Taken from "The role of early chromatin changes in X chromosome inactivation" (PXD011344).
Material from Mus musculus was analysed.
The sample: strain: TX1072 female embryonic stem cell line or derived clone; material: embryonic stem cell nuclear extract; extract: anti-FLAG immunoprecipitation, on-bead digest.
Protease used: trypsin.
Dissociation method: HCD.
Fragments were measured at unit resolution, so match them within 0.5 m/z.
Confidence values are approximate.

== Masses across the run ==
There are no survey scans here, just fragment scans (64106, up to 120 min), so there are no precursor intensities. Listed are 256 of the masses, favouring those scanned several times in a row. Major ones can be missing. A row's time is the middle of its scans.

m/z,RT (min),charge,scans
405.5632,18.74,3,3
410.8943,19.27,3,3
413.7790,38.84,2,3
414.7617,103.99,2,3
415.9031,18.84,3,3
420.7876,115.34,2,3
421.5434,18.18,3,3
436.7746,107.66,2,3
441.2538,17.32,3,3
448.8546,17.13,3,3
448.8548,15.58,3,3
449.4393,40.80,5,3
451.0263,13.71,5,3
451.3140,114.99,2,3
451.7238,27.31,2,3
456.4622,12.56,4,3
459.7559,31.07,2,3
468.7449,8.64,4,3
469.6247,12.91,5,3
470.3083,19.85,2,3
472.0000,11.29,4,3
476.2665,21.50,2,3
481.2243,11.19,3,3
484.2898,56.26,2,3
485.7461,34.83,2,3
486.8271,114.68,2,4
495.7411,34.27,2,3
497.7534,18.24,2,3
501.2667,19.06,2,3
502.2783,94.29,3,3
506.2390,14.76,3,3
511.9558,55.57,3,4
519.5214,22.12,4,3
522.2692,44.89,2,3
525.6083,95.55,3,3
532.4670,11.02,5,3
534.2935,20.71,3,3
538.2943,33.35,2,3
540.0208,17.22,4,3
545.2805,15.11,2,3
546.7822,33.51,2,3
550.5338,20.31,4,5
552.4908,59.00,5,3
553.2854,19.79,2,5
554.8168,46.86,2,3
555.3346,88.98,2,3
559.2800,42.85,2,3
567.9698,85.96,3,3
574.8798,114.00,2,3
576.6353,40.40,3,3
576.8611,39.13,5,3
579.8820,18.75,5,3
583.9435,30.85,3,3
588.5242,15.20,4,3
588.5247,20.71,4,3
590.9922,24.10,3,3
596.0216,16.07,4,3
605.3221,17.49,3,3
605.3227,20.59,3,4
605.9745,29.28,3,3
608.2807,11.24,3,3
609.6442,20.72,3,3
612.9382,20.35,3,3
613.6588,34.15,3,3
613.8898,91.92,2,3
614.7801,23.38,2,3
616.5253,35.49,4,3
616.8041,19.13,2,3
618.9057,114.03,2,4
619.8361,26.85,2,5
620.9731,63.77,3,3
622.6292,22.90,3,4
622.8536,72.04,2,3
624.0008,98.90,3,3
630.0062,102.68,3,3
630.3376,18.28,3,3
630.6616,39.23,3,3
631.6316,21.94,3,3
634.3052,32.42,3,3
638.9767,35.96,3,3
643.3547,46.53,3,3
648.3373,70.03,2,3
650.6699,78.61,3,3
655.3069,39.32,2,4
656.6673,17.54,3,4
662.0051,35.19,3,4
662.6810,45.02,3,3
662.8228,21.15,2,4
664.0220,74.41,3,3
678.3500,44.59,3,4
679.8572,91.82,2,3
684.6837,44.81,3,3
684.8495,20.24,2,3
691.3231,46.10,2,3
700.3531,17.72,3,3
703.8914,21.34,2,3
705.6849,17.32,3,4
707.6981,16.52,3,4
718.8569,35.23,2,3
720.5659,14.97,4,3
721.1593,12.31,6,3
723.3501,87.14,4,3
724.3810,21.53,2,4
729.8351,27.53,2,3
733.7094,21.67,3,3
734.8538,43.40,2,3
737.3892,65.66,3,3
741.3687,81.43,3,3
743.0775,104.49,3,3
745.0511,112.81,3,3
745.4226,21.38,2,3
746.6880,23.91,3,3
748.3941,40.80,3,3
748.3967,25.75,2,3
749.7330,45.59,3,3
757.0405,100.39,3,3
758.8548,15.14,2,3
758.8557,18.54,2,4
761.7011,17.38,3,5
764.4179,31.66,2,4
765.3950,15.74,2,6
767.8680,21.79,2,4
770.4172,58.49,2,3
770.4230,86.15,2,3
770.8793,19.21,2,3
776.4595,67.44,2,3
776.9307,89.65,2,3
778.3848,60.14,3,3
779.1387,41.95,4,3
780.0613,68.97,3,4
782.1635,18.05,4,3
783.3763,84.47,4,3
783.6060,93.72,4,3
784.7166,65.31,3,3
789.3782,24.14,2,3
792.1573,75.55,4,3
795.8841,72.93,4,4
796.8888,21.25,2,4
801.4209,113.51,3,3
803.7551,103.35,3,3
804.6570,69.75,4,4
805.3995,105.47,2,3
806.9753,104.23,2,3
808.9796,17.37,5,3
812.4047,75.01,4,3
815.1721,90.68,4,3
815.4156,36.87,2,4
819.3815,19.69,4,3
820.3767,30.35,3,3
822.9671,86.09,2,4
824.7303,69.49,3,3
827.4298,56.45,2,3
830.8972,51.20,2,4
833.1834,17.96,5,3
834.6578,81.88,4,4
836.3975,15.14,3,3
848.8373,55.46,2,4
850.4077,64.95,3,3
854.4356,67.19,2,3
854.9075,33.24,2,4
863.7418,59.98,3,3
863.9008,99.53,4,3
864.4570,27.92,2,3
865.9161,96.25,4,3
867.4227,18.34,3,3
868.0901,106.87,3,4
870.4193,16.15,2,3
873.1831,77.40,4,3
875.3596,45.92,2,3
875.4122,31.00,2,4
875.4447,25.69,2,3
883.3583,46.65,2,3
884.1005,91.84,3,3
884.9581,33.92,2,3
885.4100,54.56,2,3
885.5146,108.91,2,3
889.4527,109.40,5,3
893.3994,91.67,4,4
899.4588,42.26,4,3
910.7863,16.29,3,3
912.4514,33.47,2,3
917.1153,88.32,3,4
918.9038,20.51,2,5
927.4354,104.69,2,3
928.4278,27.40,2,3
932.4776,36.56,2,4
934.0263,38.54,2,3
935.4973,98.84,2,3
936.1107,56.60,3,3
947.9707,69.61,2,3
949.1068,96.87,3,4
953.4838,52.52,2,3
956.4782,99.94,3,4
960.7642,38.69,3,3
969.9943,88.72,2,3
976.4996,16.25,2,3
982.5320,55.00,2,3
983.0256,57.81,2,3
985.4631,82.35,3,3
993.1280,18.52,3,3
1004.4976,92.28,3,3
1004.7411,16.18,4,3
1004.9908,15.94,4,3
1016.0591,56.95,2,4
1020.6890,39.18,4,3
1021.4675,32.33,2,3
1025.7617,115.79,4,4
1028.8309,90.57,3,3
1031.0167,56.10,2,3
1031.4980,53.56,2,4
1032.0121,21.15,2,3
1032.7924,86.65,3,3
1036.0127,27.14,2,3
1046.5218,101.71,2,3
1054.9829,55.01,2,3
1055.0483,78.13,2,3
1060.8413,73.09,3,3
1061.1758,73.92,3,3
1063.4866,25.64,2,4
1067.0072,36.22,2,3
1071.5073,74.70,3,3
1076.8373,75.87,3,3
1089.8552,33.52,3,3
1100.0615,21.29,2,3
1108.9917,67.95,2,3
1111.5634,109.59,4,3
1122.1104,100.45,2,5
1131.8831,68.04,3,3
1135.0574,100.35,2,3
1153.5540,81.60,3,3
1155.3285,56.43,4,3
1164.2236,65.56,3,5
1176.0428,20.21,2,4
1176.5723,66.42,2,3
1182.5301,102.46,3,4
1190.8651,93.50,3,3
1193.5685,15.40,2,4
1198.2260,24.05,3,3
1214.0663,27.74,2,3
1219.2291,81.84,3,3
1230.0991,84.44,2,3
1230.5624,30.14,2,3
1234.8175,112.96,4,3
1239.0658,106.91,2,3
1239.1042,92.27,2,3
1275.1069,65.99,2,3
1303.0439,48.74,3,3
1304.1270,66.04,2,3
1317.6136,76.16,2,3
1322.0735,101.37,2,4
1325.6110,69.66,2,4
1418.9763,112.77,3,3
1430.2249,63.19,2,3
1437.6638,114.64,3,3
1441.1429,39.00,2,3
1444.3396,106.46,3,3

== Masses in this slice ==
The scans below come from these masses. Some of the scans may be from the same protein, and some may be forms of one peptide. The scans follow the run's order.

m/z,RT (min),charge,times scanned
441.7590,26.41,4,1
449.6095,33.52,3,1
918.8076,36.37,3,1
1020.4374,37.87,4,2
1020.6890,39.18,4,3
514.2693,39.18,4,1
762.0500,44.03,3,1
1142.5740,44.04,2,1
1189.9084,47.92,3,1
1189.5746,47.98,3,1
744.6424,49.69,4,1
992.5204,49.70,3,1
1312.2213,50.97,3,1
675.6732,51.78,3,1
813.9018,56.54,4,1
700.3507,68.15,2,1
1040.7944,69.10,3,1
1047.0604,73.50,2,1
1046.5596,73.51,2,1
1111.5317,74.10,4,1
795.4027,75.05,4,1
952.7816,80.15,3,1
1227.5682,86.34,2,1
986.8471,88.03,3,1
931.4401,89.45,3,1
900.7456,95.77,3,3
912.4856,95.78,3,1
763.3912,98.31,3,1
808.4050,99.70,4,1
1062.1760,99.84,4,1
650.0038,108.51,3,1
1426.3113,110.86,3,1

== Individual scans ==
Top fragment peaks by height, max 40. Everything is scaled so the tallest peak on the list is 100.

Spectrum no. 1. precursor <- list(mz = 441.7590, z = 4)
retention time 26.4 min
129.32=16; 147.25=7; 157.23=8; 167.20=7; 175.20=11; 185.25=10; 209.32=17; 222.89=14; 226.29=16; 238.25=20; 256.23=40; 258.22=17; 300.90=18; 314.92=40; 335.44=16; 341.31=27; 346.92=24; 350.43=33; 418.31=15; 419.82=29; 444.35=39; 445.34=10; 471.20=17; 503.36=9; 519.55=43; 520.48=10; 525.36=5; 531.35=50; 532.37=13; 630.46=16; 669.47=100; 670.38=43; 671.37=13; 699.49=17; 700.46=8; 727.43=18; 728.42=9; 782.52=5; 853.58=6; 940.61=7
Identified fragments: {"y1": 175.20, "y4": 444.35, "y4^2": 222.89, "y6": 669.47, "y6^2": 335.44, "y7": 782.52, "y8": 853.58, "y9": 940.61, "y9^2": 471.20, "y10^2": 519.55, "y10^3": 346.92, "b4": 418.31, "b5": 531.35, "b6^2": 314.92, "b7": 727.43, "y2-H2O": 258.22, "a2": 147.25, "a5": 503.36, "a7": 699.49, "y4 13C": 445.34, "b5 13C": 532.37, "y6 13C": 670.38, "b7 13C": 728.42}
Candidates: {"SSSRLPVPSAIPKPATR": "high, 99%"}
Source protein: Proline/serine-rich coiled-coil protein 1 (Psrc1, Q9D0P7)

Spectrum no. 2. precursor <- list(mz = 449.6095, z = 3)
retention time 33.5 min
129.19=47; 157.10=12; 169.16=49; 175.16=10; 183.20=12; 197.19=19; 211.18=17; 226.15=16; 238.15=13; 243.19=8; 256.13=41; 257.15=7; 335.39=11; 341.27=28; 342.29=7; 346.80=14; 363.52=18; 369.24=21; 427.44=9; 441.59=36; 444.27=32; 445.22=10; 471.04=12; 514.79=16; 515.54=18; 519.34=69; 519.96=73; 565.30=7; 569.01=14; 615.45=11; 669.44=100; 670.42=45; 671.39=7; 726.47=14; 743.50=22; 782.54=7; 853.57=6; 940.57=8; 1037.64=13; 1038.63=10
Against scan 1, this peptide measures about 417.20 Da lighter. Recurring here: scan 1's y6, y6^2, y7, y8, y9, y9^2, y10^2 and y10^3.
Identified fragments: {"y1": 175.16, "y4": 444.27, "y6": 669.44, "y6^2": 335.39, "y7": 782.54, "y8": 853.57, "y8^2": 427.44, "y9": 940.57, "y9^2": 471.04, "y10": 1037.64, "y10^2": 519.34, "y10^3": 346.80, "y11^2": 569.01, "b2": 211.18, "b6": 565.30, "y1-H2O": 157.10, "a2": 183.20, "y4 13C": 445.22, "y6 13C": 670.42, "y10 13C": 1038.63}
Candidates: {"LPVPSAIPKPATR": "high, 99%"}
Source protein: Proline/serine-rich coiled-coil protein 1 (Psrc1, Q9D0P7)

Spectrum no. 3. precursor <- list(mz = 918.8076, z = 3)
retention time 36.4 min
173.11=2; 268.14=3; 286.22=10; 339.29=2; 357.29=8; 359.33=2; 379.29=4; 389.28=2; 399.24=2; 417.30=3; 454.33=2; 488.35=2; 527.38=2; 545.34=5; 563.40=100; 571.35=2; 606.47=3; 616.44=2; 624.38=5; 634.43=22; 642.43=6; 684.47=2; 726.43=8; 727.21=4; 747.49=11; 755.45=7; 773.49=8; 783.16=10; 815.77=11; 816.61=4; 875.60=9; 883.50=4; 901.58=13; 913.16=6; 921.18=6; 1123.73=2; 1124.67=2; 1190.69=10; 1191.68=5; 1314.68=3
Identified fragments: {"y10": 1190.69, "b5": 545.34, "b12": 1314.68, "b13^2": 726.43, "b14^2": 783.16, "y10 13C": 1191.68}
Candidates: {"EISQSRNPSVSEHLPDEKVQLFSK": "low, 60%", "something else": "low, 40%"}
Source protein: Pericentriolar material 1 protein (Pcm1, Q9R0L6), if the peptide is right

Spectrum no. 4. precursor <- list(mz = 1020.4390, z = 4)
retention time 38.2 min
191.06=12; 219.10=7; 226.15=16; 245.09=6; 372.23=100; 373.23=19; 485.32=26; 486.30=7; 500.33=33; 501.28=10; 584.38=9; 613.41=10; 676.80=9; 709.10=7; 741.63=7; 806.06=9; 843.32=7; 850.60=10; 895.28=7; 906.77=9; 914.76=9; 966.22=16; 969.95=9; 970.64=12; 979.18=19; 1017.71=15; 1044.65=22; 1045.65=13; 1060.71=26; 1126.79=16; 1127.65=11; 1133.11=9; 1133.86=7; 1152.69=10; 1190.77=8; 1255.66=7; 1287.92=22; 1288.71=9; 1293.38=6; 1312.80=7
Identified fragments: {"y3": 372.23, "y4": 485.32, "y5": 584.38, "y13^2": 709.10, "y20^2": 1126.79, "b8": 895.28, "b16^2": 914.76, "b17^2": 979.18, "b18^2": 1044.65, "b20^2": 1152.69, "b30^3": 1133.11, "y3 13C": 373.23, "y4 13C": 486.30}
Candidates: {"KM(ox)APPPKEVEEDSEDEEMSEDEDDSSGEEEVVIPQK": "medium, 65%", "KMAPPPKEVEEDSEDEEM(ox)SEDEDDSSGEEEVVIPQK": "very low, 15%", "M(ox)APPPKEVEEDSEDEEMSEDEDDSSGEEEVVIPQKK": "very low, 5%"}
Source protein: Nucleolin (Ncl, P09405), if the peptide is right

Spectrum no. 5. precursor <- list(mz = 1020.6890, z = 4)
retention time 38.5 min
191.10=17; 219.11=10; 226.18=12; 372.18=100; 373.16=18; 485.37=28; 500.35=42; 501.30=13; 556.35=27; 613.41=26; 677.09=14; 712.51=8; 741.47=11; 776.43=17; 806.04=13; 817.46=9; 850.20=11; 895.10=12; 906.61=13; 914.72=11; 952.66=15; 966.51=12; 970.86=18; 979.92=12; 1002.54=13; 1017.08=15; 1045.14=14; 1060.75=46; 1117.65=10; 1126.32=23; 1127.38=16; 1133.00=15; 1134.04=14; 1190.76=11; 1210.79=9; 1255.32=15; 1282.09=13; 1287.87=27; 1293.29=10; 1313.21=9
Identified fragments: {"y4": 500.35, "y5": 613.41, "y6": 712.51, "y16^2": 895.10, "y17^2": 952.66, "y18^2": 1017.08, "y19^2": 1060.75, "y20^2": 1126.32, "y34^3": 1287.87, "b2": 219.11, "b21^2": 1210.79, "a2": 191.10, "y21^2 or y31^3": 1190.76, "y22^2 or y33^3": 1255.32, "y4 13C": 501.30}
Candidates: {"M(ox)APPPKEVEEDSEDEEMSEDEDDSSGEEEVVIPQKK at M+1": "fairly high, 90%"}
Source protein: Nucleolin (Ncl, P09405)

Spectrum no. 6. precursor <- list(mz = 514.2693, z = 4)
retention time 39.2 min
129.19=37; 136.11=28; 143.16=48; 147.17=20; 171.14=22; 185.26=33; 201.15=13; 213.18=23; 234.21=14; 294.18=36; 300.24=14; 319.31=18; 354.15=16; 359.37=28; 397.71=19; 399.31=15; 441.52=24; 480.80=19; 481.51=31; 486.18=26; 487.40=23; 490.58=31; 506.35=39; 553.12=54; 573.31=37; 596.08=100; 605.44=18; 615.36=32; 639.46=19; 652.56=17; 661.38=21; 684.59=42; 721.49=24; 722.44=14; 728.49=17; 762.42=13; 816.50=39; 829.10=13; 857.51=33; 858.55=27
Identified fragments: {"y1": 147.17, "y2": 234.21, "y6": 721.49, "y10^2": 596.08, "y10^3": 397.71, "y11^2": 652.56, "y14^3": 553.12, "y16^3": 615.36, "b9^2": 481.51, "y1-H2O": 129.19, "y6 13C": 722.44}
Candidates: {"NPSVSEHLPDEKVQLFSK": "high, 99%"}
Source protein: Pericentriolar material 1 protein (Pcm1, Q9R0L6)

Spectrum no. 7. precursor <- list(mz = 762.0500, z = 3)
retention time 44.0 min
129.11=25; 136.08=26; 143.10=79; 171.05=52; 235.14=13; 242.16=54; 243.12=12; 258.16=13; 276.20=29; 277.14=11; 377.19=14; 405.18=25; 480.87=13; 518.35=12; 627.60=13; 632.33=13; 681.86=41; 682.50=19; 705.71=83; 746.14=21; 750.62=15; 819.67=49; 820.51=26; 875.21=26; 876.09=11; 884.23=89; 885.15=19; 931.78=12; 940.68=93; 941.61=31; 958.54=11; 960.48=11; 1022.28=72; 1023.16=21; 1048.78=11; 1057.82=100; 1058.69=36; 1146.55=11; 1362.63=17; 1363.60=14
Identified fragments: {"y2": 276.20, "y5": 632.33, "y8": 960.48, "y8^2": 480.87, "y10": 1146.55, "y12": 1362.63, "y12^2": 681.86, "y13^2": 746.14, "y14^2": 819.67, "y17^2": 1022.28, "y18^2": 1057.82, "y18^3": 705.71, "b2": 171.05, "b3": 242.16, "y1-H2O": 129.11, "y2-H2O": 258.16, "a2": 143.10, "a4 or y10-H2O^3": 377.19, "y3 or b4": 405.18, "y4 or b5": 518.35, "y16^3 or b17^3": 627.60, "y15^2 or b16^2": 884.23, "y16^2 or b17^2": 940.68, "imm. Y": 136.08, "y12 13C": 1363.60}
Candidates: {"GIAYIEFKSEADAEKNLEEK": "high, 99%"}
Source protein: Nucleolin (Ncl, P09405)

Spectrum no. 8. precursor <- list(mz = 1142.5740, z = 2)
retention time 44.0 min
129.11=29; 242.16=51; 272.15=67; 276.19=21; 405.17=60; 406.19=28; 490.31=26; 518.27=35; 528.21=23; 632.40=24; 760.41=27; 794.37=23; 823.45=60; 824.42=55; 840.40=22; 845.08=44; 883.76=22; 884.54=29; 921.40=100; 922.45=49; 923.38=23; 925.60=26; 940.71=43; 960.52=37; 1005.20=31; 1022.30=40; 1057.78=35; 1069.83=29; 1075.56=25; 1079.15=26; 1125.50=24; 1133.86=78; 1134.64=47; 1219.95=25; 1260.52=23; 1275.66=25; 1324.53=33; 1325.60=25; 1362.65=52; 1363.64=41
The same neutral mass as scan 7, at another charge and at about the same time. Shared peaks include that scan's b3, y2, y5, y8, y12, y17^2 and y18^2.
Identified fragments: {"y2": 276.19, "y5": 632.40, "y6": 760.41, "y8": 960.52, "y9": 1075.56, "y11": 1275.66, "y12": 1362.65, "y17^2": 1022.30, "y18^2": 1057.78, "b3": 242.16, "b7": 794.37, "b12": 1324.53, "b18^2": 1005.20, "y1-H2O": 129.11, "a5": 490.31, "y3 or b4": 405.17, "y4 or b5": 518.27, "y15^2 or b16^2": 883.76, "y16^2 or b17^2": 940.71, "precursor-H2O^2": 1133.86, "b12 13C": 1325.60, "y12 13C": 1363.64}
Candidates: {"GIAYIEFKSEADAEKNLEEK": "high, 99%"}
Source protein: Nucleolin (Ncl, P09405)

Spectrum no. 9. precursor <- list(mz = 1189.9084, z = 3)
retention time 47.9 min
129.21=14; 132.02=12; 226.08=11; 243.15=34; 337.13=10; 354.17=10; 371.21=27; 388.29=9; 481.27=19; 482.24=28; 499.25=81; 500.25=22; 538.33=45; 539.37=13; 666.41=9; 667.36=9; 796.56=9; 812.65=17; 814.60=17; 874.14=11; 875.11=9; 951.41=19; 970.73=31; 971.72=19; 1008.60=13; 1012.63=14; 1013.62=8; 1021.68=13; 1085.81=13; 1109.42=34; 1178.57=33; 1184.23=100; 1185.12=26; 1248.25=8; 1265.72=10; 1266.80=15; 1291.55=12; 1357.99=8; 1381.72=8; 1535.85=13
Identified fragments: {"y4": 538.33, "y5": 666.41, "y8": 951.41, "y9": 1008.60, "y11": 1265.72, "y16^2": 970.73, "b2": 243.15, "b3": 371.21, "b4": 499.25, "b14^2": 814.60, "b17^2": 1012.63, "y1-H2O": 129.21, "y21-H2O^2": 1248.25, "b2-NH3": 226.08, "b3-NH3": 354.17, "b4-H2O": 481.27, "b4-NH3": 482.24, "b4 13C": 500.25, "y4 13C": 539.37}
Candidates: {"NQKQPEEEAENTKTPWLYDQEGGVEKPFFK at M+1": "fairly high, 85%", "something else": "very low, 15%"}
Source protein: Pericentriolar material 1 protein (Pcm1, Q9R0L6)

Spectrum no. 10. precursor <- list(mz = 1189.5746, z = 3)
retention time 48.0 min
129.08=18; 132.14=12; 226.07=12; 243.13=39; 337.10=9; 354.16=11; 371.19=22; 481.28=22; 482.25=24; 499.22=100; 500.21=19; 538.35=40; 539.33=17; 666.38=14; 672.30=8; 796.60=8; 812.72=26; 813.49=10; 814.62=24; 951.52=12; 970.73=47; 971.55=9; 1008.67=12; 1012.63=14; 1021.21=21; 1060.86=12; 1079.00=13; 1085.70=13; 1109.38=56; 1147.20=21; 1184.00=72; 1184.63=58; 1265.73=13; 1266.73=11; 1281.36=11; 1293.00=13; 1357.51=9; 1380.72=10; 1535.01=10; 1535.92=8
Identified fragments: {"y4": 538.35, "y5": 666.38, "y8": 951.52, "y9": 1008.67, "y11": 1265.73, "y12": 1380.72, "y16^2": 970.73, "y17^2": 1021.21, "y22^2": 1293.00, "y23^2": 1357.51, "y26^2": 1535.01, "b2": 243.13, "b3": 371.19, "b4": 499.22, "b14^2": 814.62, "b17^2": 1012.63, "y1-H2O": 129.08, "b2-NH3": 226.07, "b3-NH3": 354.16, "b4-H2O": 481.28, "b4-NH3": 482.25, "b4 13C": 500.21, "y4 13C": 539.33, "y11 13C": 1266.73}
Candidates: {"NQKQPEEEAENTKTPWLYDQEGGVEKPFFK": "high, 99%"}
Source protein: Pericentriolar material 1 protein (Pcm1, Q9R0L6)

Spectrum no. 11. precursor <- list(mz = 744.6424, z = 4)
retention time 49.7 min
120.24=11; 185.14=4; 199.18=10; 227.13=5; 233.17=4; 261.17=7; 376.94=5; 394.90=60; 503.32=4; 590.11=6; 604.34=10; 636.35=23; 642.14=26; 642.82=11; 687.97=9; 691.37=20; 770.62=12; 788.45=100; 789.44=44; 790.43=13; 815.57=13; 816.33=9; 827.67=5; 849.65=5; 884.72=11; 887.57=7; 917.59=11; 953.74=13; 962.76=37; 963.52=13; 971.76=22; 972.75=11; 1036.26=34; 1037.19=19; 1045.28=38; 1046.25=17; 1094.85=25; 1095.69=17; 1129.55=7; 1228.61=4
Identified fragments: {"y4": 503.32, "y5": 604.34, "y6": 691.37, "y7": 788.45, "y7^2": 394.90, "y8": 887.57, "b2": 227.13, "b13^2": 770.62, "b14^2": 827.67, "b15^2": 884.72, "b15^3": 590.11, "b17^2": 971.76, "b18^2": 1045.28, "b19^2": 1094.85, "b17-H2O^2": 962.76, "b18-H2O^2": 1036.26, "a2": 199.18, "imm. F": 120.24, "y7 13C": 789.44}
Candidates: {"LLGELHNLRDQHLNNSSFVPSTSLQR": "fairly high, 90%"}
Source protein: Pericentriolar material 1 protein (Pcm1, Q9R0L6)

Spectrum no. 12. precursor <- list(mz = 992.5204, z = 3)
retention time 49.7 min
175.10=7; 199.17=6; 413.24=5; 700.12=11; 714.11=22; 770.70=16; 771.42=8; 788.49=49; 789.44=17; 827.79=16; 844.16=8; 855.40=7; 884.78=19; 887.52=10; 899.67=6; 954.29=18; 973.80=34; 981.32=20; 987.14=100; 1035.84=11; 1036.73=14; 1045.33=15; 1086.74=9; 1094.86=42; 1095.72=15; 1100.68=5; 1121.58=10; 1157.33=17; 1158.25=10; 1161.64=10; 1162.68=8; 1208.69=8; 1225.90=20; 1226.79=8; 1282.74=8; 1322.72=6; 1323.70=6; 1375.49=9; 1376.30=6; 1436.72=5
The same neutral mass as scan 11, in a different charge state and at about the same time. The peaks in common include scan 11's b13^2, b14^2, b15^2, b18^2, b19^2, y7 and y8.
Identified fragments: {"y1": 175.10, "y7": 788.49, "y8": 887.52, "y10": 1121.58, "y11": 1208.69, "y12": 1322.72, "y13": 1436.72, "y15^2": 844.16, "y20^2": 1157.33, "y21^2": 1225.90, "y22^3": 855.40, "y24^2": 1375.49, "b4": 413.24, "b10": 1161.64, "b12^2": 714.11, "b13^2": 770.70, "b14^2": 827.79, "b15^2": 884.78, "b18^2": 1045.33, "b19^2": 1094.86, "y7-NH3": 771.42, "a2": 199.17, "y7 13C": 789.44, "b10 13C": 1162.68}
Candidates: {"LLGELHNLRDQHLNNSSFVPSTSLQR": "high, 99%"}
Source protein: Pericentriolar material 1 protein (Pcm1, Q9R0L6)

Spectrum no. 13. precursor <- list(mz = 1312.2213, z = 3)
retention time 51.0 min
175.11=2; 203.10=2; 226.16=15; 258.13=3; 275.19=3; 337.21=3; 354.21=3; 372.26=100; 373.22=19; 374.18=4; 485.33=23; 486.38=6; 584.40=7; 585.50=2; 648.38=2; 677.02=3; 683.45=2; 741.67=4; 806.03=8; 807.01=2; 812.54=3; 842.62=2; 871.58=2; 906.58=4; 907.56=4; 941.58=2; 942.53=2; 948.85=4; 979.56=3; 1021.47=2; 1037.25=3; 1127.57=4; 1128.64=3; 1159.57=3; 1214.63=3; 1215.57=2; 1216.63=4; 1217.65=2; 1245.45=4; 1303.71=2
Identified fragments: {"y2": 275.19, "y3": 372.26, "y4": 485.33, "y5": 584.40, "y6": 683.45, "y7": 812.54, "y8": 941.58, "y10": 1127.57, "y11": 1214.63, "b2": 203.10, "b9": 979.56, "b15^2": 842.62, "y2-NH3": 258.13, "y3-H2O": 354.21, "a2": 175.11, "y3 13C": 373.22, "y4 13C": 486.38, "y5 13C": 585.50, "y10 13C": 1128.64, "y11 13C": 1215.57}
Candidates: {"MAPPPKEVEEDSEDEEMSEDEDDSSGEEEVVIPQK": "fairly high, 90%"}
Source protein: Nucleolin (Ncl, P09405)

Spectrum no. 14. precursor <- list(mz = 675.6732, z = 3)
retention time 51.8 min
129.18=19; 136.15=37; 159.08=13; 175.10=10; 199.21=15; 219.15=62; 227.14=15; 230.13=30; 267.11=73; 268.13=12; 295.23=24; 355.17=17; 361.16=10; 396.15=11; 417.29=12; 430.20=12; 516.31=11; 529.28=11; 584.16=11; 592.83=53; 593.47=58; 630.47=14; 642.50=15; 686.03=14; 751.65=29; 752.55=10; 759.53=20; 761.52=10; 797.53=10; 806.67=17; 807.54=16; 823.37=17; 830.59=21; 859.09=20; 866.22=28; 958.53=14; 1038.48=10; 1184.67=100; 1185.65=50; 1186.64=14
Identified fragments: {"y5": 630.47, "y6": 759.53, "y7": 830.59, "y8": 958.53, "y10": 1184.67, "y10^2": 592.83, "y11^2": 642.50, "y12^2": 686.03, "y13^2": 751.65, "y15^2": 866.22, "b2": 295.23, "b3": 396.15, "y1-H2O": 129.18, "y14-H2O^2": 806.67, "b7-H2O": 823.37, "a2": 267.11, "imm. Y": 136.15, "y10 13C": 1185.65}
Candidates: {"YMTQMSVPEQAELEKLK": "high, 99%"}
Source protein: Pericentriolar material 1 protein (Pcm1, Q9R0L6)

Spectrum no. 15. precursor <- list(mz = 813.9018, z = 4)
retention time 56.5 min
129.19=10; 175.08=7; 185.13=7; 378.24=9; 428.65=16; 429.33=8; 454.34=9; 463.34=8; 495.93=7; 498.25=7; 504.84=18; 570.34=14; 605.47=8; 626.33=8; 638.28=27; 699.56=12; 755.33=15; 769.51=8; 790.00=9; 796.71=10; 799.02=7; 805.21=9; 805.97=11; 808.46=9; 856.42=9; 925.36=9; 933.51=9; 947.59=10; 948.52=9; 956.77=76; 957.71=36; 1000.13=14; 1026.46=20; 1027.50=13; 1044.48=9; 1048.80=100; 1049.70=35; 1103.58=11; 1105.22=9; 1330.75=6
Identified fragments: {"y5": 605.47, "y17^2": 956.77, "y17^3": 638.28, "y18^2": 1000.13, "y19^2": 1048.80, "y19^3": 699.56, "y20^2": 1105.22, "b4^2": 185.13, "b5": 498.25, "b6": 626.33, "b7": 755.33, "b7^2": 378.24, "b8": 856.42, "b8^2": 428.65, "b10": 1044.48, "y1-H2O": 129.19, "y17-H2O^2": 947.59, "b9-H2O": 925.36, "b9-H2O^2": 463.34, "b10-H2O": 1026.46, "b10-H2O 13C": 1027.50}
Candidates: {"HSSGEQETSTLPSPPLLTTVEDVNQDNKTK": "fairly high, 90%"}
Source protein: Granule associated Rac and RHOG effector 1 (Garre1, Q8C5X1)

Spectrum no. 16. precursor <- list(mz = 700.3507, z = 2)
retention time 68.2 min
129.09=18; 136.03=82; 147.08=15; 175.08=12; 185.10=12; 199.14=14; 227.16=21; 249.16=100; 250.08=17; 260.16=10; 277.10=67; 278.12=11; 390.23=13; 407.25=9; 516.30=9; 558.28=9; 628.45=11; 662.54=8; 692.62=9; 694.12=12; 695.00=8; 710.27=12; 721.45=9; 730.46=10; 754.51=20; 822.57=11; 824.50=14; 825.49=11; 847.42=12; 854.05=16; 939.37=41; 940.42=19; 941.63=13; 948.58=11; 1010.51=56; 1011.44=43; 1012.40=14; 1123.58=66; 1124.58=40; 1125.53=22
Identified fragments: {"y1": 147.08, "y2": 260.16, "y3": 407.25, "y6": 721.45, "y7": 824.50, "y8": 939.37, "y9": 1010.51, "y10": 1123.58, "b2": 277.10, "b3": 390.23, "y1-H2O": 129.09, "b5-H2O": 558.28, "a2": 249.16, "y8 13C": 940.42, "y9 13C": 1011.44, "y10 13C": 1124.58}
Candidates: {"YLLADCNEAFIK": "high, 99%"}
Source protein: Double-strand-break repair protein rad21 homolog (Rad21, Q61550)

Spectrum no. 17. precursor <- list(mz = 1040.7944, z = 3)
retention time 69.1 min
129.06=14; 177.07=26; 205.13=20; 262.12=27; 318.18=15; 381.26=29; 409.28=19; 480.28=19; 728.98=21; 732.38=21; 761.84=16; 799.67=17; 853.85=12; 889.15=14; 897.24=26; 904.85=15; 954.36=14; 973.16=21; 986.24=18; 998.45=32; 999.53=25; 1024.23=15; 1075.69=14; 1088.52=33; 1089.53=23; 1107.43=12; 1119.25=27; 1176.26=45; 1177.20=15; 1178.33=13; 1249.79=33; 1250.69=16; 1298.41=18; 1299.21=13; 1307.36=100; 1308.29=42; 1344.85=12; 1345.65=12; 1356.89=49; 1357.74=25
Identified fragments: {"y3": 318.18, "y7": 732.38, "y10": 1107.43, "y16^2": 853.85, "y17^2": 889.15, "y20^2": 1075.69, "y21^2": 1119.25, "y22^2": 1176.26, "y23^2": 1249.79, "y24^2": 1307.36, "y25^2": 1356.89, "y25^3": 904.85, "y27^3": 973.16, "b2": 205.13, "b3": 262.12, "b4": 409.28, "b25^2": 1344.85, "y1-H2O": 129.06, "b19-H2O^2": 998.45, "a2": 177.07, "a4": 381.26, "a5": 480.28, "b27^3 or b9-NH3": 954.36}
Candidates: {"GFGFVDFNSEEDAKAAKEAMEDGEIDGNK": "high, 99%"}
Source protein: Nucleolin (Ncl, P09405)

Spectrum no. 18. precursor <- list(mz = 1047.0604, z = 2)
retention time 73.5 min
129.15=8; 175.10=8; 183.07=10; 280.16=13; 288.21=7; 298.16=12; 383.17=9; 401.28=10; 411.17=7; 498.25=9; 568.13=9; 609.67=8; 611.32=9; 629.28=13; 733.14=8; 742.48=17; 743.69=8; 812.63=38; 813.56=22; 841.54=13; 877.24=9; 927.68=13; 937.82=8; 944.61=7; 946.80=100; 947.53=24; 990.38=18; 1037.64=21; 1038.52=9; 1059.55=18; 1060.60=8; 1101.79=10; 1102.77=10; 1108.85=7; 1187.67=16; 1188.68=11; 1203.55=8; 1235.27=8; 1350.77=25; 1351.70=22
Identified fragments: {"y1": 175.10, "y2": 288.21, "y3": 401.28, "y8": 944.61, "y9": 1059.55, "y10": 1187.67, "y11": 1350.77, "y14^2": 841.54, "y16^2": 946.80, "b3": 298.16, "b4": 411.17, "b5": 498.25, "b6": 629.28, "b2-H2O": 183.07, "b3-H2O": 280.16, "b6-H2O": 611.32, "a4 or y3-H2O": 383.17, "y6 or b7": 742.48, "precursor-H2O^2": 1037.64, "y9 13C": 1060.60, "y10 13C": 1188.68, "y11 13C": 1351.70}
Candidates: {"LSPISMLYQDSDKNVILR at M+1": "high, 99%"}
Source protein: Growth/differentiation factor 3 (Gdf3, Q07104)

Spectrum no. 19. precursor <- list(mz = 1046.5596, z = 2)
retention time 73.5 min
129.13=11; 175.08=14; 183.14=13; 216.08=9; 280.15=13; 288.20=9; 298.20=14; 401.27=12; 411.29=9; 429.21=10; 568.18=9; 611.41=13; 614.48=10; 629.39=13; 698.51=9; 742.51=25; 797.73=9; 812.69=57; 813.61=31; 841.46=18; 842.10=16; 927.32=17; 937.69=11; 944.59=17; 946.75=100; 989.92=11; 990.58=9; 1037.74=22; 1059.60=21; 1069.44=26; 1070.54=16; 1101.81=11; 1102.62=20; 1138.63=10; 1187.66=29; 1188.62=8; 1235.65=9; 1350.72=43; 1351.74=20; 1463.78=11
Identified fragments: {"y1": 175.08, "y2": 288.20, "y3": 401.27, "y5": 614.48, "y8": 944.59, "y9": 1059.60, "y10": 1187.66, "y11": 1350.72, "y12": 1463.78, "y14^2": 841.46, "y16^2": 946.75, "b3": 298.20, "b4": 411.29, "b6": 629.39, "b11": 1235.65, "y16-H2O^2": 937.69, "b2-H2O": 183.14, "b3-H2O": 280.15, "b6-H2O": 611.41, "y6 or b7": 742.51, "precursor-H2O^2": 1037.74, "y10 13C": 1188.62, "y11 13C": 1351.74}
Candidates: {"LSPISMLYQDSDKNVILR": "high, 99%"}
Source protein: Growth/differentiation factor 3 (Gdf3, Q07104)

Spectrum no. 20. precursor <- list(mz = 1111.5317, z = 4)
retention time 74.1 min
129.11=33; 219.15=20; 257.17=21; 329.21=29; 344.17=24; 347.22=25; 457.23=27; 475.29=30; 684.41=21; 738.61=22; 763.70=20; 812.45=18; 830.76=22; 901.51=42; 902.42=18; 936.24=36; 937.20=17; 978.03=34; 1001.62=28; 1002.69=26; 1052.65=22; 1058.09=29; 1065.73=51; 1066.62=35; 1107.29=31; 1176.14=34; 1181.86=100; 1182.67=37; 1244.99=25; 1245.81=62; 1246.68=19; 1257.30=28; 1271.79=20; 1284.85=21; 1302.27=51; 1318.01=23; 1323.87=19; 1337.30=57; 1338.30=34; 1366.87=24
Identified fragments: {"y2": 219.15, "y3": 347.22, "y5": 475.29, "y9": 901.51, "y12": 1271.79, "b13^2": 763.70, "b16^2": 936.24, "b17^2": 1001.62, "b18^2": 1065.73, "b21^2": 1244.99, "b21^3": 830.76, "b23^2": 1337.30, "b31^3": 1181.86, "b33^3": 1257.30, "b35^3": 1323.87, "y3-H2O": 329.21, "y5-H2O": 457.23, "y13-H2O": 1366.87, "b26^3 or y19^2": 978.03, "y9 13C": 902.42}
Candidates: {"MIEEEQKNHLSGEICEMQTEELAGNSQILKEPETVGAQSI": "fairly high, 90%"}
Source protein: Pericentriolar material 1 protein (Pcm1, Q9R0L6)

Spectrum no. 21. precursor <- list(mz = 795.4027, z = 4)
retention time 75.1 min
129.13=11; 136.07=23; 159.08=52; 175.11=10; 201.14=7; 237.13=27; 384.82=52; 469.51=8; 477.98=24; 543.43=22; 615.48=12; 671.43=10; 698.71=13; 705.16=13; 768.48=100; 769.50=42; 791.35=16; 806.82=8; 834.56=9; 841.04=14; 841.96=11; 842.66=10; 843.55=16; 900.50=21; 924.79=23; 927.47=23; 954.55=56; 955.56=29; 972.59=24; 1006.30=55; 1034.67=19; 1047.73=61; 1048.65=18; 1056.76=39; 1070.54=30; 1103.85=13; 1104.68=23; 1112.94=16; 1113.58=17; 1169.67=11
Identified fragments: {"y1": 175.11, "y5": 543.43, "y6": 671.43, "y7": 768.48, "y7^2": 384.82, "y8": 954.55, "y8^2": 477.98, "b14^2": 841.04, "b17^2": 1006.30, "b18^2": 1056.76, "b19^2": 1112.94, "y4-NH3": 469.51, "b18-H2O^2": 1047.73, "imm. Y": 136.07, "imm. W": 159.08, "y7 13C": 769.50, "y8 13C": 955.56}
Candidates: {"LEHGFYSNAPQHIWSENTIWPQGVLVR": "fairly high, 90%"}
Source protein: Transmembrane protein 39A (Tmem39a, Q9CYC3)

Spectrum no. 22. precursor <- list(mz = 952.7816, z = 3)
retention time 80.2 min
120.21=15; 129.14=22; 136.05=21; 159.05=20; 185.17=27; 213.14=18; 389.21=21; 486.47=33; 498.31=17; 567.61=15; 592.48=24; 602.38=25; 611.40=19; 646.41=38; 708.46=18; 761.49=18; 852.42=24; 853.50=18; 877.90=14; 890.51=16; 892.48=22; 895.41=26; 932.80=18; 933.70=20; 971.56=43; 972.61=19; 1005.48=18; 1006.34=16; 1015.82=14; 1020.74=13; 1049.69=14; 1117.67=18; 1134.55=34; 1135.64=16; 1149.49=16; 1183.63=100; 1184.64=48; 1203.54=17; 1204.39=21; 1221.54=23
Identified fragments: {"y6": 646.41, "y7": 761.49, "y9": 971.56, "y9^2": 486.47, "y11": 1183.63, "y11^2": 592.48, "b7": 892.48, "b8": 1005.48, "b9": 1134.55, "b10": 1221.54, "b10^2": 611.40, "b10-H2O": 1203.54, "a1 or y1-H2O": 129.14, "imm. F": 120.21, "y9 13C": 972.61, "b9 13C": 1135.64, "y11 13C": 1184.64}
Candidates: {"RQFDEESLESFSSMPDPIDPTTVTK": "fairly high, 90%"}
Source protein: Pericentriolar material 1 protein (Pcm1, Q9R0L6)

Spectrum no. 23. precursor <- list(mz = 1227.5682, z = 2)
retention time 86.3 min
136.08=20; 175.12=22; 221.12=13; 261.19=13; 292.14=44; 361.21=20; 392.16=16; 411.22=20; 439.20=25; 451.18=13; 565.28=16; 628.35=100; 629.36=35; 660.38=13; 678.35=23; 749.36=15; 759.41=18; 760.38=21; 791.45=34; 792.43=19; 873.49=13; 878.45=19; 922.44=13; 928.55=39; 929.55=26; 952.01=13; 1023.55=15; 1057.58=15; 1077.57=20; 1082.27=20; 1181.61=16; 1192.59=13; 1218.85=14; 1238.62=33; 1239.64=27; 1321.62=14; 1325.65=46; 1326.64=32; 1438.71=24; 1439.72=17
Identified fragments: {"y2": 261.19, "y4": 451.18, "y5": 565.28, "y6": 678.35, "y7": 749.36, "y8": 878.45, "y10": 1077.57, "y11": 1192.59, "y12": 1321.62, "y17^2": 952.01, "y19^2": 1082.27, "b2": 221.12, "b3": 292.14, "b4": 439.20, "y6-H2O": 660.38, "a4": 411.22, "precursor-H2O^2": 1218.85, "imm. Y": 136.08}
Candidates: {"GYAFIEFASFEDAKEALNSCNK": "high, 99%"}
Source protein: Nucleolin (Ncl, P09405)

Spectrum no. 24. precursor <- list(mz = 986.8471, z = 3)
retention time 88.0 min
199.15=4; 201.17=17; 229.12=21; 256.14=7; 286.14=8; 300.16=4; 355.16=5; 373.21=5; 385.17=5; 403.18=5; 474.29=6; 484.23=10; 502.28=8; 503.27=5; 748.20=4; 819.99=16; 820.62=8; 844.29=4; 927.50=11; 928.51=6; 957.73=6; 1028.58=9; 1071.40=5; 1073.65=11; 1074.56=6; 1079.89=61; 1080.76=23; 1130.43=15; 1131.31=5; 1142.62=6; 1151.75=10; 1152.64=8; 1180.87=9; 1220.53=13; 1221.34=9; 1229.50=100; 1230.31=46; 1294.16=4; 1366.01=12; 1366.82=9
Identified fragments: {"y9": 1028.58, "y10": 1142.62, "y15^2": 844.29, "y17^2": 957.73, "y19^2": 1079.89, "y20^2": 1130.43, "y21^2": 1180.87, "y22^2": 1229.50, "y22^3": 819.99, "y23^2": 1294.16, "y25^2": 1366.01, "b2": 229.12, "b3": 286.14, "b4": 373.21, "b5": 502.28, "b6^2": 300.16, "b4-H2O": 355.16, "b5-H2O": 484.23, "a2": 201.17, "a5": 474.29}
Candidates: {"VEGSEPTTPFNLFIGNLNPNKSVNELK": "fairly high, 90%"}
Source protein: Nucleolin (Ncl, P09405)

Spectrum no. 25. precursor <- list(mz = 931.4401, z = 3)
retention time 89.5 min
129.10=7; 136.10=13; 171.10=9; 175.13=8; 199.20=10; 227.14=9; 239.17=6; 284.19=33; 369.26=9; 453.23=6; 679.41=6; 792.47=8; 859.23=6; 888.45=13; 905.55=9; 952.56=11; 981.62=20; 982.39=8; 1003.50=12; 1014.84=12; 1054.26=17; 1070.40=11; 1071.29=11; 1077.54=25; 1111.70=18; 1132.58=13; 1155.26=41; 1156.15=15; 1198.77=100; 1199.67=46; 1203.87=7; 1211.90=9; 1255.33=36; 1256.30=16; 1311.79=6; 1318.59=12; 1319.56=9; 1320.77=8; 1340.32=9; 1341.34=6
Identified fragments: {"y1": 175.13, "y7": 888.45, "y8": 1003.50, "y9": 1132.58, "y10": 1318.59, "y16^3": 679.41, "y17^2": 1054.26, "y18^2": 1111.70, "y19^2": 1155.26, "y20^2": 1198.77, "y21^2": 1255.33, "y22^2": 1311.79, "y23^2": 1340.32, "b2": 171.10, "b3": 284.19, "b4^2": 199.20, "b21^2": 1203.87, "y3-H2O or a4": 369.26, "y10 13C": 1319.56}
Candidates: {"LGLLSSDADCEIEKWEDEENEIVR": "high, 99%"}
Source protein: Alpha-catulin (Ctnnal1, O88327)

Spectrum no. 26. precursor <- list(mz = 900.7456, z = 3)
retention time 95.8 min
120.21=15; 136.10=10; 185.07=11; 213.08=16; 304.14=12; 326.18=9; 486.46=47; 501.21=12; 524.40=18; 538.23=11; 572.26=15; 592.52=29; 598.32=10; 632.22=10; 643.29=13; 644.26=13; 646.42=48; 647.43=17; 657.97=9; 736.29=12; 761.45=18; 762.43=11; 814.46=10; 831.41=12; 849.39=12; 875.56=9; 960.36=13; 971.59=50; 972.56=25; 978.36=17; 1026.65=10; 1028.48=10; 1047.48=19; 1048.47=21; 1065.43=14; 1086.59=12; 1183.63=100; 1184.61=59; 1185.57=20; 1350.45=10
Relative to scan 22, the neutral mass is about 156.11 Da lighter. The peaks in common include that scan's y6, y7, y9, y9^2, y11 and y11^2. Moved by the same mass: scan 22's b7 to 736.29 (b6 here), b8 to 849.39 (b7 here), b9 to 978.36 (b8 here), b10 to 1065.43 (b9 here).
Identified fragments: {"y6": 646.42, "y7": 761.45, "y9": 971.59, "y9^2": 486.46, "y10": 1086.59, "y11": 1183.63, "y11^2": 592.52, "y12^2": 657.97, "y19^2": 1026.65, "b6": 736.29, "b7": 849.39, "b8": 978.36, "b9": 1065.43, "b5-NH3": 632.22, "b7-H2O": 831.41, "b8-H2O": 960.36, "b9-H2O": 1047.48, "b9-NH3": 1048.47, "imm. F": 120.21, "y6 13C": 647.43, "y7 13C": 762.43, "y9 13C": 972.56, "y11 13C": 1184.61}
Candidates: {"QFDEESLESFSSMPDPIDPTTVTK": "fairly high, 90%"}
Source protein: Pericentriolar material 1 protein (Pcm1, Q9R0L6)

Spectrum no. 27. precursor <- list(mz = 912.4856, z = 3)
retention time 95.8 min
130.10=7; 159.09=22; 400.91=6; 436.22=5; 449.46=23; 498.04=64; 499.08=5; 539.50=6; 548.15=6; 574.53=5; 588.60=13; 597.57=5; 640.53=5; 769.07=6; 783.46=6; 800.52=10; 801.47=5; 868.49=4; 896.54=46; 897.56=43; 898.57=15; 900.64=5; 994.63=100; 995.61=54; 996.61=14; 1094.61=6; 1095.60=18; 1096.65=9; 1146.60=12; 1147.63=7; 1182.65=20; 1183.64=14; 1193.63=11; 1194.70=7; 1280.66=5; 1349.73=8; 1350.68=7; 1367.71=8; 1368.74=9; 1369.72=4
Identified fragments: {"y8": 800.52, "y8^2": 400.91, "y9": 897.56, "y9^2": 449.46, "y10": 994.63, "y10^2": 498.04, "y11": 1095.60, "y12": 1182.65, "y13": 1368.74, "b8": 896.54, "b10": 1094.61, "b11": 1193.63, "b11^2": 597.57, "b12": 1280.66, "b13": 1367.71, "b13-H2O": 1349.73, "imm. W": 159.09, "y8 13C": 801.47, "y9 13C": 898.57, "y10 13C": 995.61, "y11 13C": 1096.65, "y12 13C": 1183.64, "b11 13C": 1194.70, "y13 13C": 1369.72}
Candidates: {"DSPVRDLLPTVSSWSTPPPSSLAGLR": "fairly high, 90%"}
Source protein: Proline/serine-rich coiled-coil protein 1 (Psrc1, Q9D0P7)

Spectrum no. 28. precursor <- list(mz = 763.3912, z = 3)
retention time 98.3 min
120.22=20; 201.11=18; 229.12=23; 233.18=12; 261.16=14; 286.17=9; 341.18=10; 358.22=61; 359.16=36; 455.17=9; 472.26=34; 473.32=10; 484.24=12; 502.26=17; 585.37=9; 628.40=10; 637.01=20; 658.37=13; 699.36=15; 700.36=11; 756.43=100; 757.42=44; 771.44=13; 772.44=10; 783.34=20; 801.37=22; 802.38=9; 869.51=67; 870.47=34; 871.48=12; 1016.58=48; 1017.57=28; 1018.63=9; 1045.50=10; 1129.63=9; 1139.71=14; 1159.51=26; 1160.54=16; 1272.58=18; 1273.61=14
Against scan 24, this peptide measures about 670.37 Da lighter. The peaks in common include scan 24's b2, b3 and b5. Shifted by that mass: scan 24's y9 to 358.22 (y3 here), y10 to 472.26 (y4 here).
Identified fragments: {"y2": 261.16, "y3": 358.22, "y4": 472.26, "y5": 585.37, "y6": 699.36, "y7": 756.43, "y8": 869.51, "y9": 1016.58, "y10": 1129.63, "b2": 229.12, "b3": 286.17, "b5": 502.26, "b8": 801.37, "b10": 1045.50, "b11": 1159.51, "b12": 1272.58, "b12^2": 637.01, "y3-NH3": 341.18, "y4-NH3": 455.17, "b5-H2O": 484.24, "b8-H2O": 783.34, "a2": 201.11, "imm. F": 120.22, "y4 13C": 473.32, "y7 13C": 757.42, "b8 13C": 802.38, "y8 13C": 870.47, "y9 13C": 1017.57, "b11 13C": 1160.54, "b12 13C": 1273.61}
Candidates: {"VEGSEPTTPFNLFIGNLNPNK": "high, 99%"}
Source protein: Nucleolin (Ncl, P09405)

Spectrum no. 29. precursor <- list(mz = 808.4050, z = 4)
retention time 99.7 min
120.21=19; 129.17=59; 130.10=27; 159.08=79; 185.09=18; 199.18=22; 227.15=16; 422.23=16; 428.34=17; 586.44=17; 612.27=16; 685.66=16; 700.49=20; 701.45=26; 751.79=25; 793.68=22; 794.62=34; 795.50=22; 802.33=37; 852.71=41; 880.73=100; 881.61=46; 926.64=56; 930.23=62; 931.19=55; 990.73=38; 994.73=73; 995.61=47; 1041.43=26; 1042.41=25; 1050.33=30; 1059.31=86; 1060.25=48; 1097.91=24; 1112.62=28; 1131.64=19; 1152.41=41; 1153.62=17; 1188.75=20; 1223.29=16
Identified fragments: none made
Candidates: not identified

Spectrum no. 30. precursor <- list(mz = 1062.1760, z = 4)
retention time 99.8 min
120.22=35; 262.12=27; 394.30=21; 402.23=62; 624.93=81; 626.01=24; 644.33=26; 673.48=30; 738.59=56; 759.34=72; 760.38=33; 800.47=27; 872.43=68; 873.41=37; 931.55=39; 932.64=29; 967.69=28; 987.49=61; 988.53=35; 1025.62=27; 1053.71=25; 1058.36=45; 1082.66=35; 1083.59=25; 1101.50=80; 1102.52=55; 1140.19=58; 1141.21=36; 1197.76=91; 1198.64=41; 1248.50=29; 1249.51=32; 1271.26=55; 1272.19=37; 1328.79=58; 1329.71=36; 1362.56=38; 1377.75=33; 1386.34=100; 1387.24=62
Identified fragments: {"y4": 402.23, "y7": 800.47, "y8": 931.55, "y16^2": 967.69, "y18^2": 1082.66, "y19^2": 1140.19, "y20^2": 1197.76, "y21^2": 1271.26, "y22^2": 1328.79, "y23^2": 1386.34, "b4": 394.30, "b6": 644.33, "b7": 759.34, "b8": 872.43, "b9": 987.49, "b10": 1101.50, "b11": 1248.50, "b11^2": 624.93, "b12": 1362.56, "b13^2": 738.59, "imm. F": 120.22, "b7 13C": 760.38, "b8 13C": 873.41, "y8 13C": 932.64, "b9 13C": 988.53, "b10 13C": 1102.52}
Candidates: {"HGQASYDIDNFNIDDFDDDDDDDDWENIMHNFPASK": "high, 99%"}
Source protein: RecQ-like DNA helicase BLM (Blm, O88700)

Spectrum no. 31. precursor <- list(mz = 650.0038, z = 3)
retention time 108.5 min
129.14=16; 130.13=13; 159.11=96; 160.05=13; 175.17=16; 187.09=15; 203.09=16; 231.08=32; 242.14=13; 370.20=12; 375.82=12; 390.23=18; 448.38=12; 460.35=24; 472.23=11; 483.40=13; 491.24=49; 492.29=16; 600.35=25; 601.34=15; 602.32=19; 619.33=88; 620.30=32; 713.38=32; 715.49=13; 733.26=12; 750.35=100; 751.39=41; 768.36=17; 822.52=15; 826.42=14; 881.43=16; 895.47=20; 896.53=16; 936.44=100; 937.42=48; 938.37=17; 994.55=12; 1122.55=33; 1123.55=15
Identified fragments: {"y1": 175.17, "y3": 390.23, "y4": 491.24, "y5": 619.33, "y6": 750.35, "y6^2": 375.82, "y7": 936.44, "y9": 1122.55, "b2": 231.08, "b4": 472.23, "b5": 600.35, "b6": 713.38, "b7": 826.42, "y5-NH3": 602.32, "y6-NH3": 733.26, "b8-H2O": 895.47, "b8-H2O^2": 448.38, "b9-H2O": 994.55, "a2": 203.09, "imm. W": 159.11, "y4 13C": 492.29, "y5 13C": 620.30, "y6 13C": 751.39, "y7 13C": 937.42, "y9 13C": 1123.55}
Candidates: {"TELQQLLSVWMQTQSR": "high, 99%"}
Source protein: Alpha-catulin (Ctnnal1, O88327)

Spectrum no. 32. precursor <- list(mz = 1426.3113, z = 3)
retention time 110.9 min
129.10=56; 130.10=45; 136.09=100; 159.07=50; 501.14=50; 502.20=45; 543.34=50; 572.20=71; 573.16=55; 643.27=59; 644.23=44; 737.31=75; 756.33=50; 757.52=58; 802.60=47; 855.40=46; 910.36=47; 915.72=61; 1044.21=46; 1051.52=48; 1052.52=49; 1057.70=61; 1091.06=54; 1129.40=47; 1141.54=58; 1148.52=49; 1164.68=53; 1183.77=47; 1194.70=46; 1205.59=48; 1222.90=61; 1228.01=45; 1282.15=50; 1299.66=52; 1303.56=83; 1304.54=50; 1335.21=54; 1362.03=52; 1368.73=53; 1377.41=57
Identified fragments: none made
Candidates: unknown

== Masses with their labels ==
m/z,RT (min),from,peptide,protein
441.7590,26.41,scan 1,SSSRLPVPSAIPKPATR,Psrc1
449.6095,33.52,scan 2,LPVPSAIPKPATR,Psrc1
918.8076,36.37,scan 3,EISQSRNPSVSEHLPDEKVQLFSK (uncertain),"Pcm1, if the peptide is right"
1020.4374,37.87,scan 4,KM(ox)APPPKEVEEDSEDEEMSEDEDDSSGEEEVVIPQK (uncertain),"Ncl, if the peptide is right"
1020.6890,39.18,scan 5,M(ox)APPPKEVEEDSEDEEMSEDEDDSSGEEEVVIPQKK at M+1,Ncl
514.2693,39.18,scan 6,NPSVSEHLPDEKVQLFSK,Pcm1
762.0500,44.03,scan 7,GIAYIEFKSEADAEKNLEEK,Ncl
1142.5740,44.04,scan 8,GIAYIEFKSEADAEKNLEEK,Ncl
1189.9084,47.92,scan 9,NQKQPEEEAENTKTPWLYDQEGGVEKPFFK at M+1,Pcm1
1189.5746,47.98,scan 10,NQKQPEEEAENTKTPWLYDQEGGVEKPFFK,Pcm1
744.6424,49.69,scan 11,LLGELHNLRDQHLNNSSFVPSTSLQR,Pcm1
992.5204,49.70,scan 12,LLGELHNLRDQHLNNSSFVPSTSLQR,Pcm1
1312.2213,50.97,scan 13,MAPPPKEVEEDSEDEEMSEDEDDSSGEEEVVIPQK,Ncl
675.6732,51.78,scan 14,YMTQMSVPEQAELEKLK,Pcm1
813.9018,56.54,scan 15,HSSGEQETSTLPSPPLLTTVEDVNQDNKTK,Garre1
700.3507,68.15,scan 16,YLLADCNEAFIK,Rad21
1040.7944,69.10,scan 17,GFGFVDFNSEEDAKAAKEAMEDGEIDGNK,Ncl
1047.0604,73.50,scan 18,LSPISMLYQDSDKNVILR at M+1,Gdf3
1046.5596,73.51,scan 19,LSPISMLYQDSDKNVILR,Gdf3
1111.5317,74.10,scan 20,MIEEEQKNHLSGEICEMQTEELAGNSQILKEPETVGAQSI,Pcm1
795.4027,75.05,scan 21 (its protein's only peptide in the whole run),LEHGFYSNAPQHIWSENTIWPQGVLVR,Tmem39a (rests on one peptide)
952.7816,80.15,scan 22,RQFDEESLESFSSMPDPIDPTTVTK,Pcm1
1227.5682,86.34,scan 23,GYAFIEFASFEDAKEALNSCNK,Ncl
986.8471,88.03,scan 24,VEGSEPTTPFNLFIGNLNPNKSVNELK,Ncl
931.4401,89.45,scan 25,LGLLSSDADCEIEKWEDEENEIVR,Ctnnal1
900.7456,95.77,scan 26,QFDEESLESFSSMPDPIDPTTVTK,Pcm1
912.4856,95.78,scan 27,DSPVRDLLPTVSSWSTPPPSSLAGLR,Psrc1
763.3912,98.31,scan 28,VEGSEPTTPFNLFIGNLNPNK,Ncl
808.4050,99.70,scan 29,unlabelled,-
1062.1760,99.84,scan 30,HGQASYDIDNFNIDDFDDDDDDDDWENIMHNFPASK,Blm
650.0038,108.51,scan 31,TELQQLLSVWMQTQSR,Ctnnal1
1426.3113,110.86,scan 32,unlabelled,-

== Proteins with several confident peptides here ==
- Scans 1, 2 and 27: 3 peptides of Proline/serine-rich coiled-coil protein 1 (Psrc1, Q9D0P7). These scans cover residues 123-148 and 240-256 of its 329 residues.
- Scans 5, 7, 8, 13, 17, 23, 24 and 28: 7 peptides of Nucleolin (Ncl, P09405). These scans cover residues 17-52, 300-326, 432-451, 525-546 and 608-636 of its 707 residues. Scan 4 may belong here too.
- Scans 6, 9, 10, 11, 12, 14, 20, 22 and 26: 7 peptides of Pericentriolar material 1 protein (Pcm1, Q9R0L6). These scans cover residues 88-104, 382-399, 413-438, 1193-1222, 1248-1272 and 1986-2025 of its 2025 residues. Scan 3 may belong here too.
- Scans 25 and 31: 2 peptides of Alpha-catulin (Ctnnal1, O88327). These scans cover residues 354-369 and 571-594 of its 731 residues.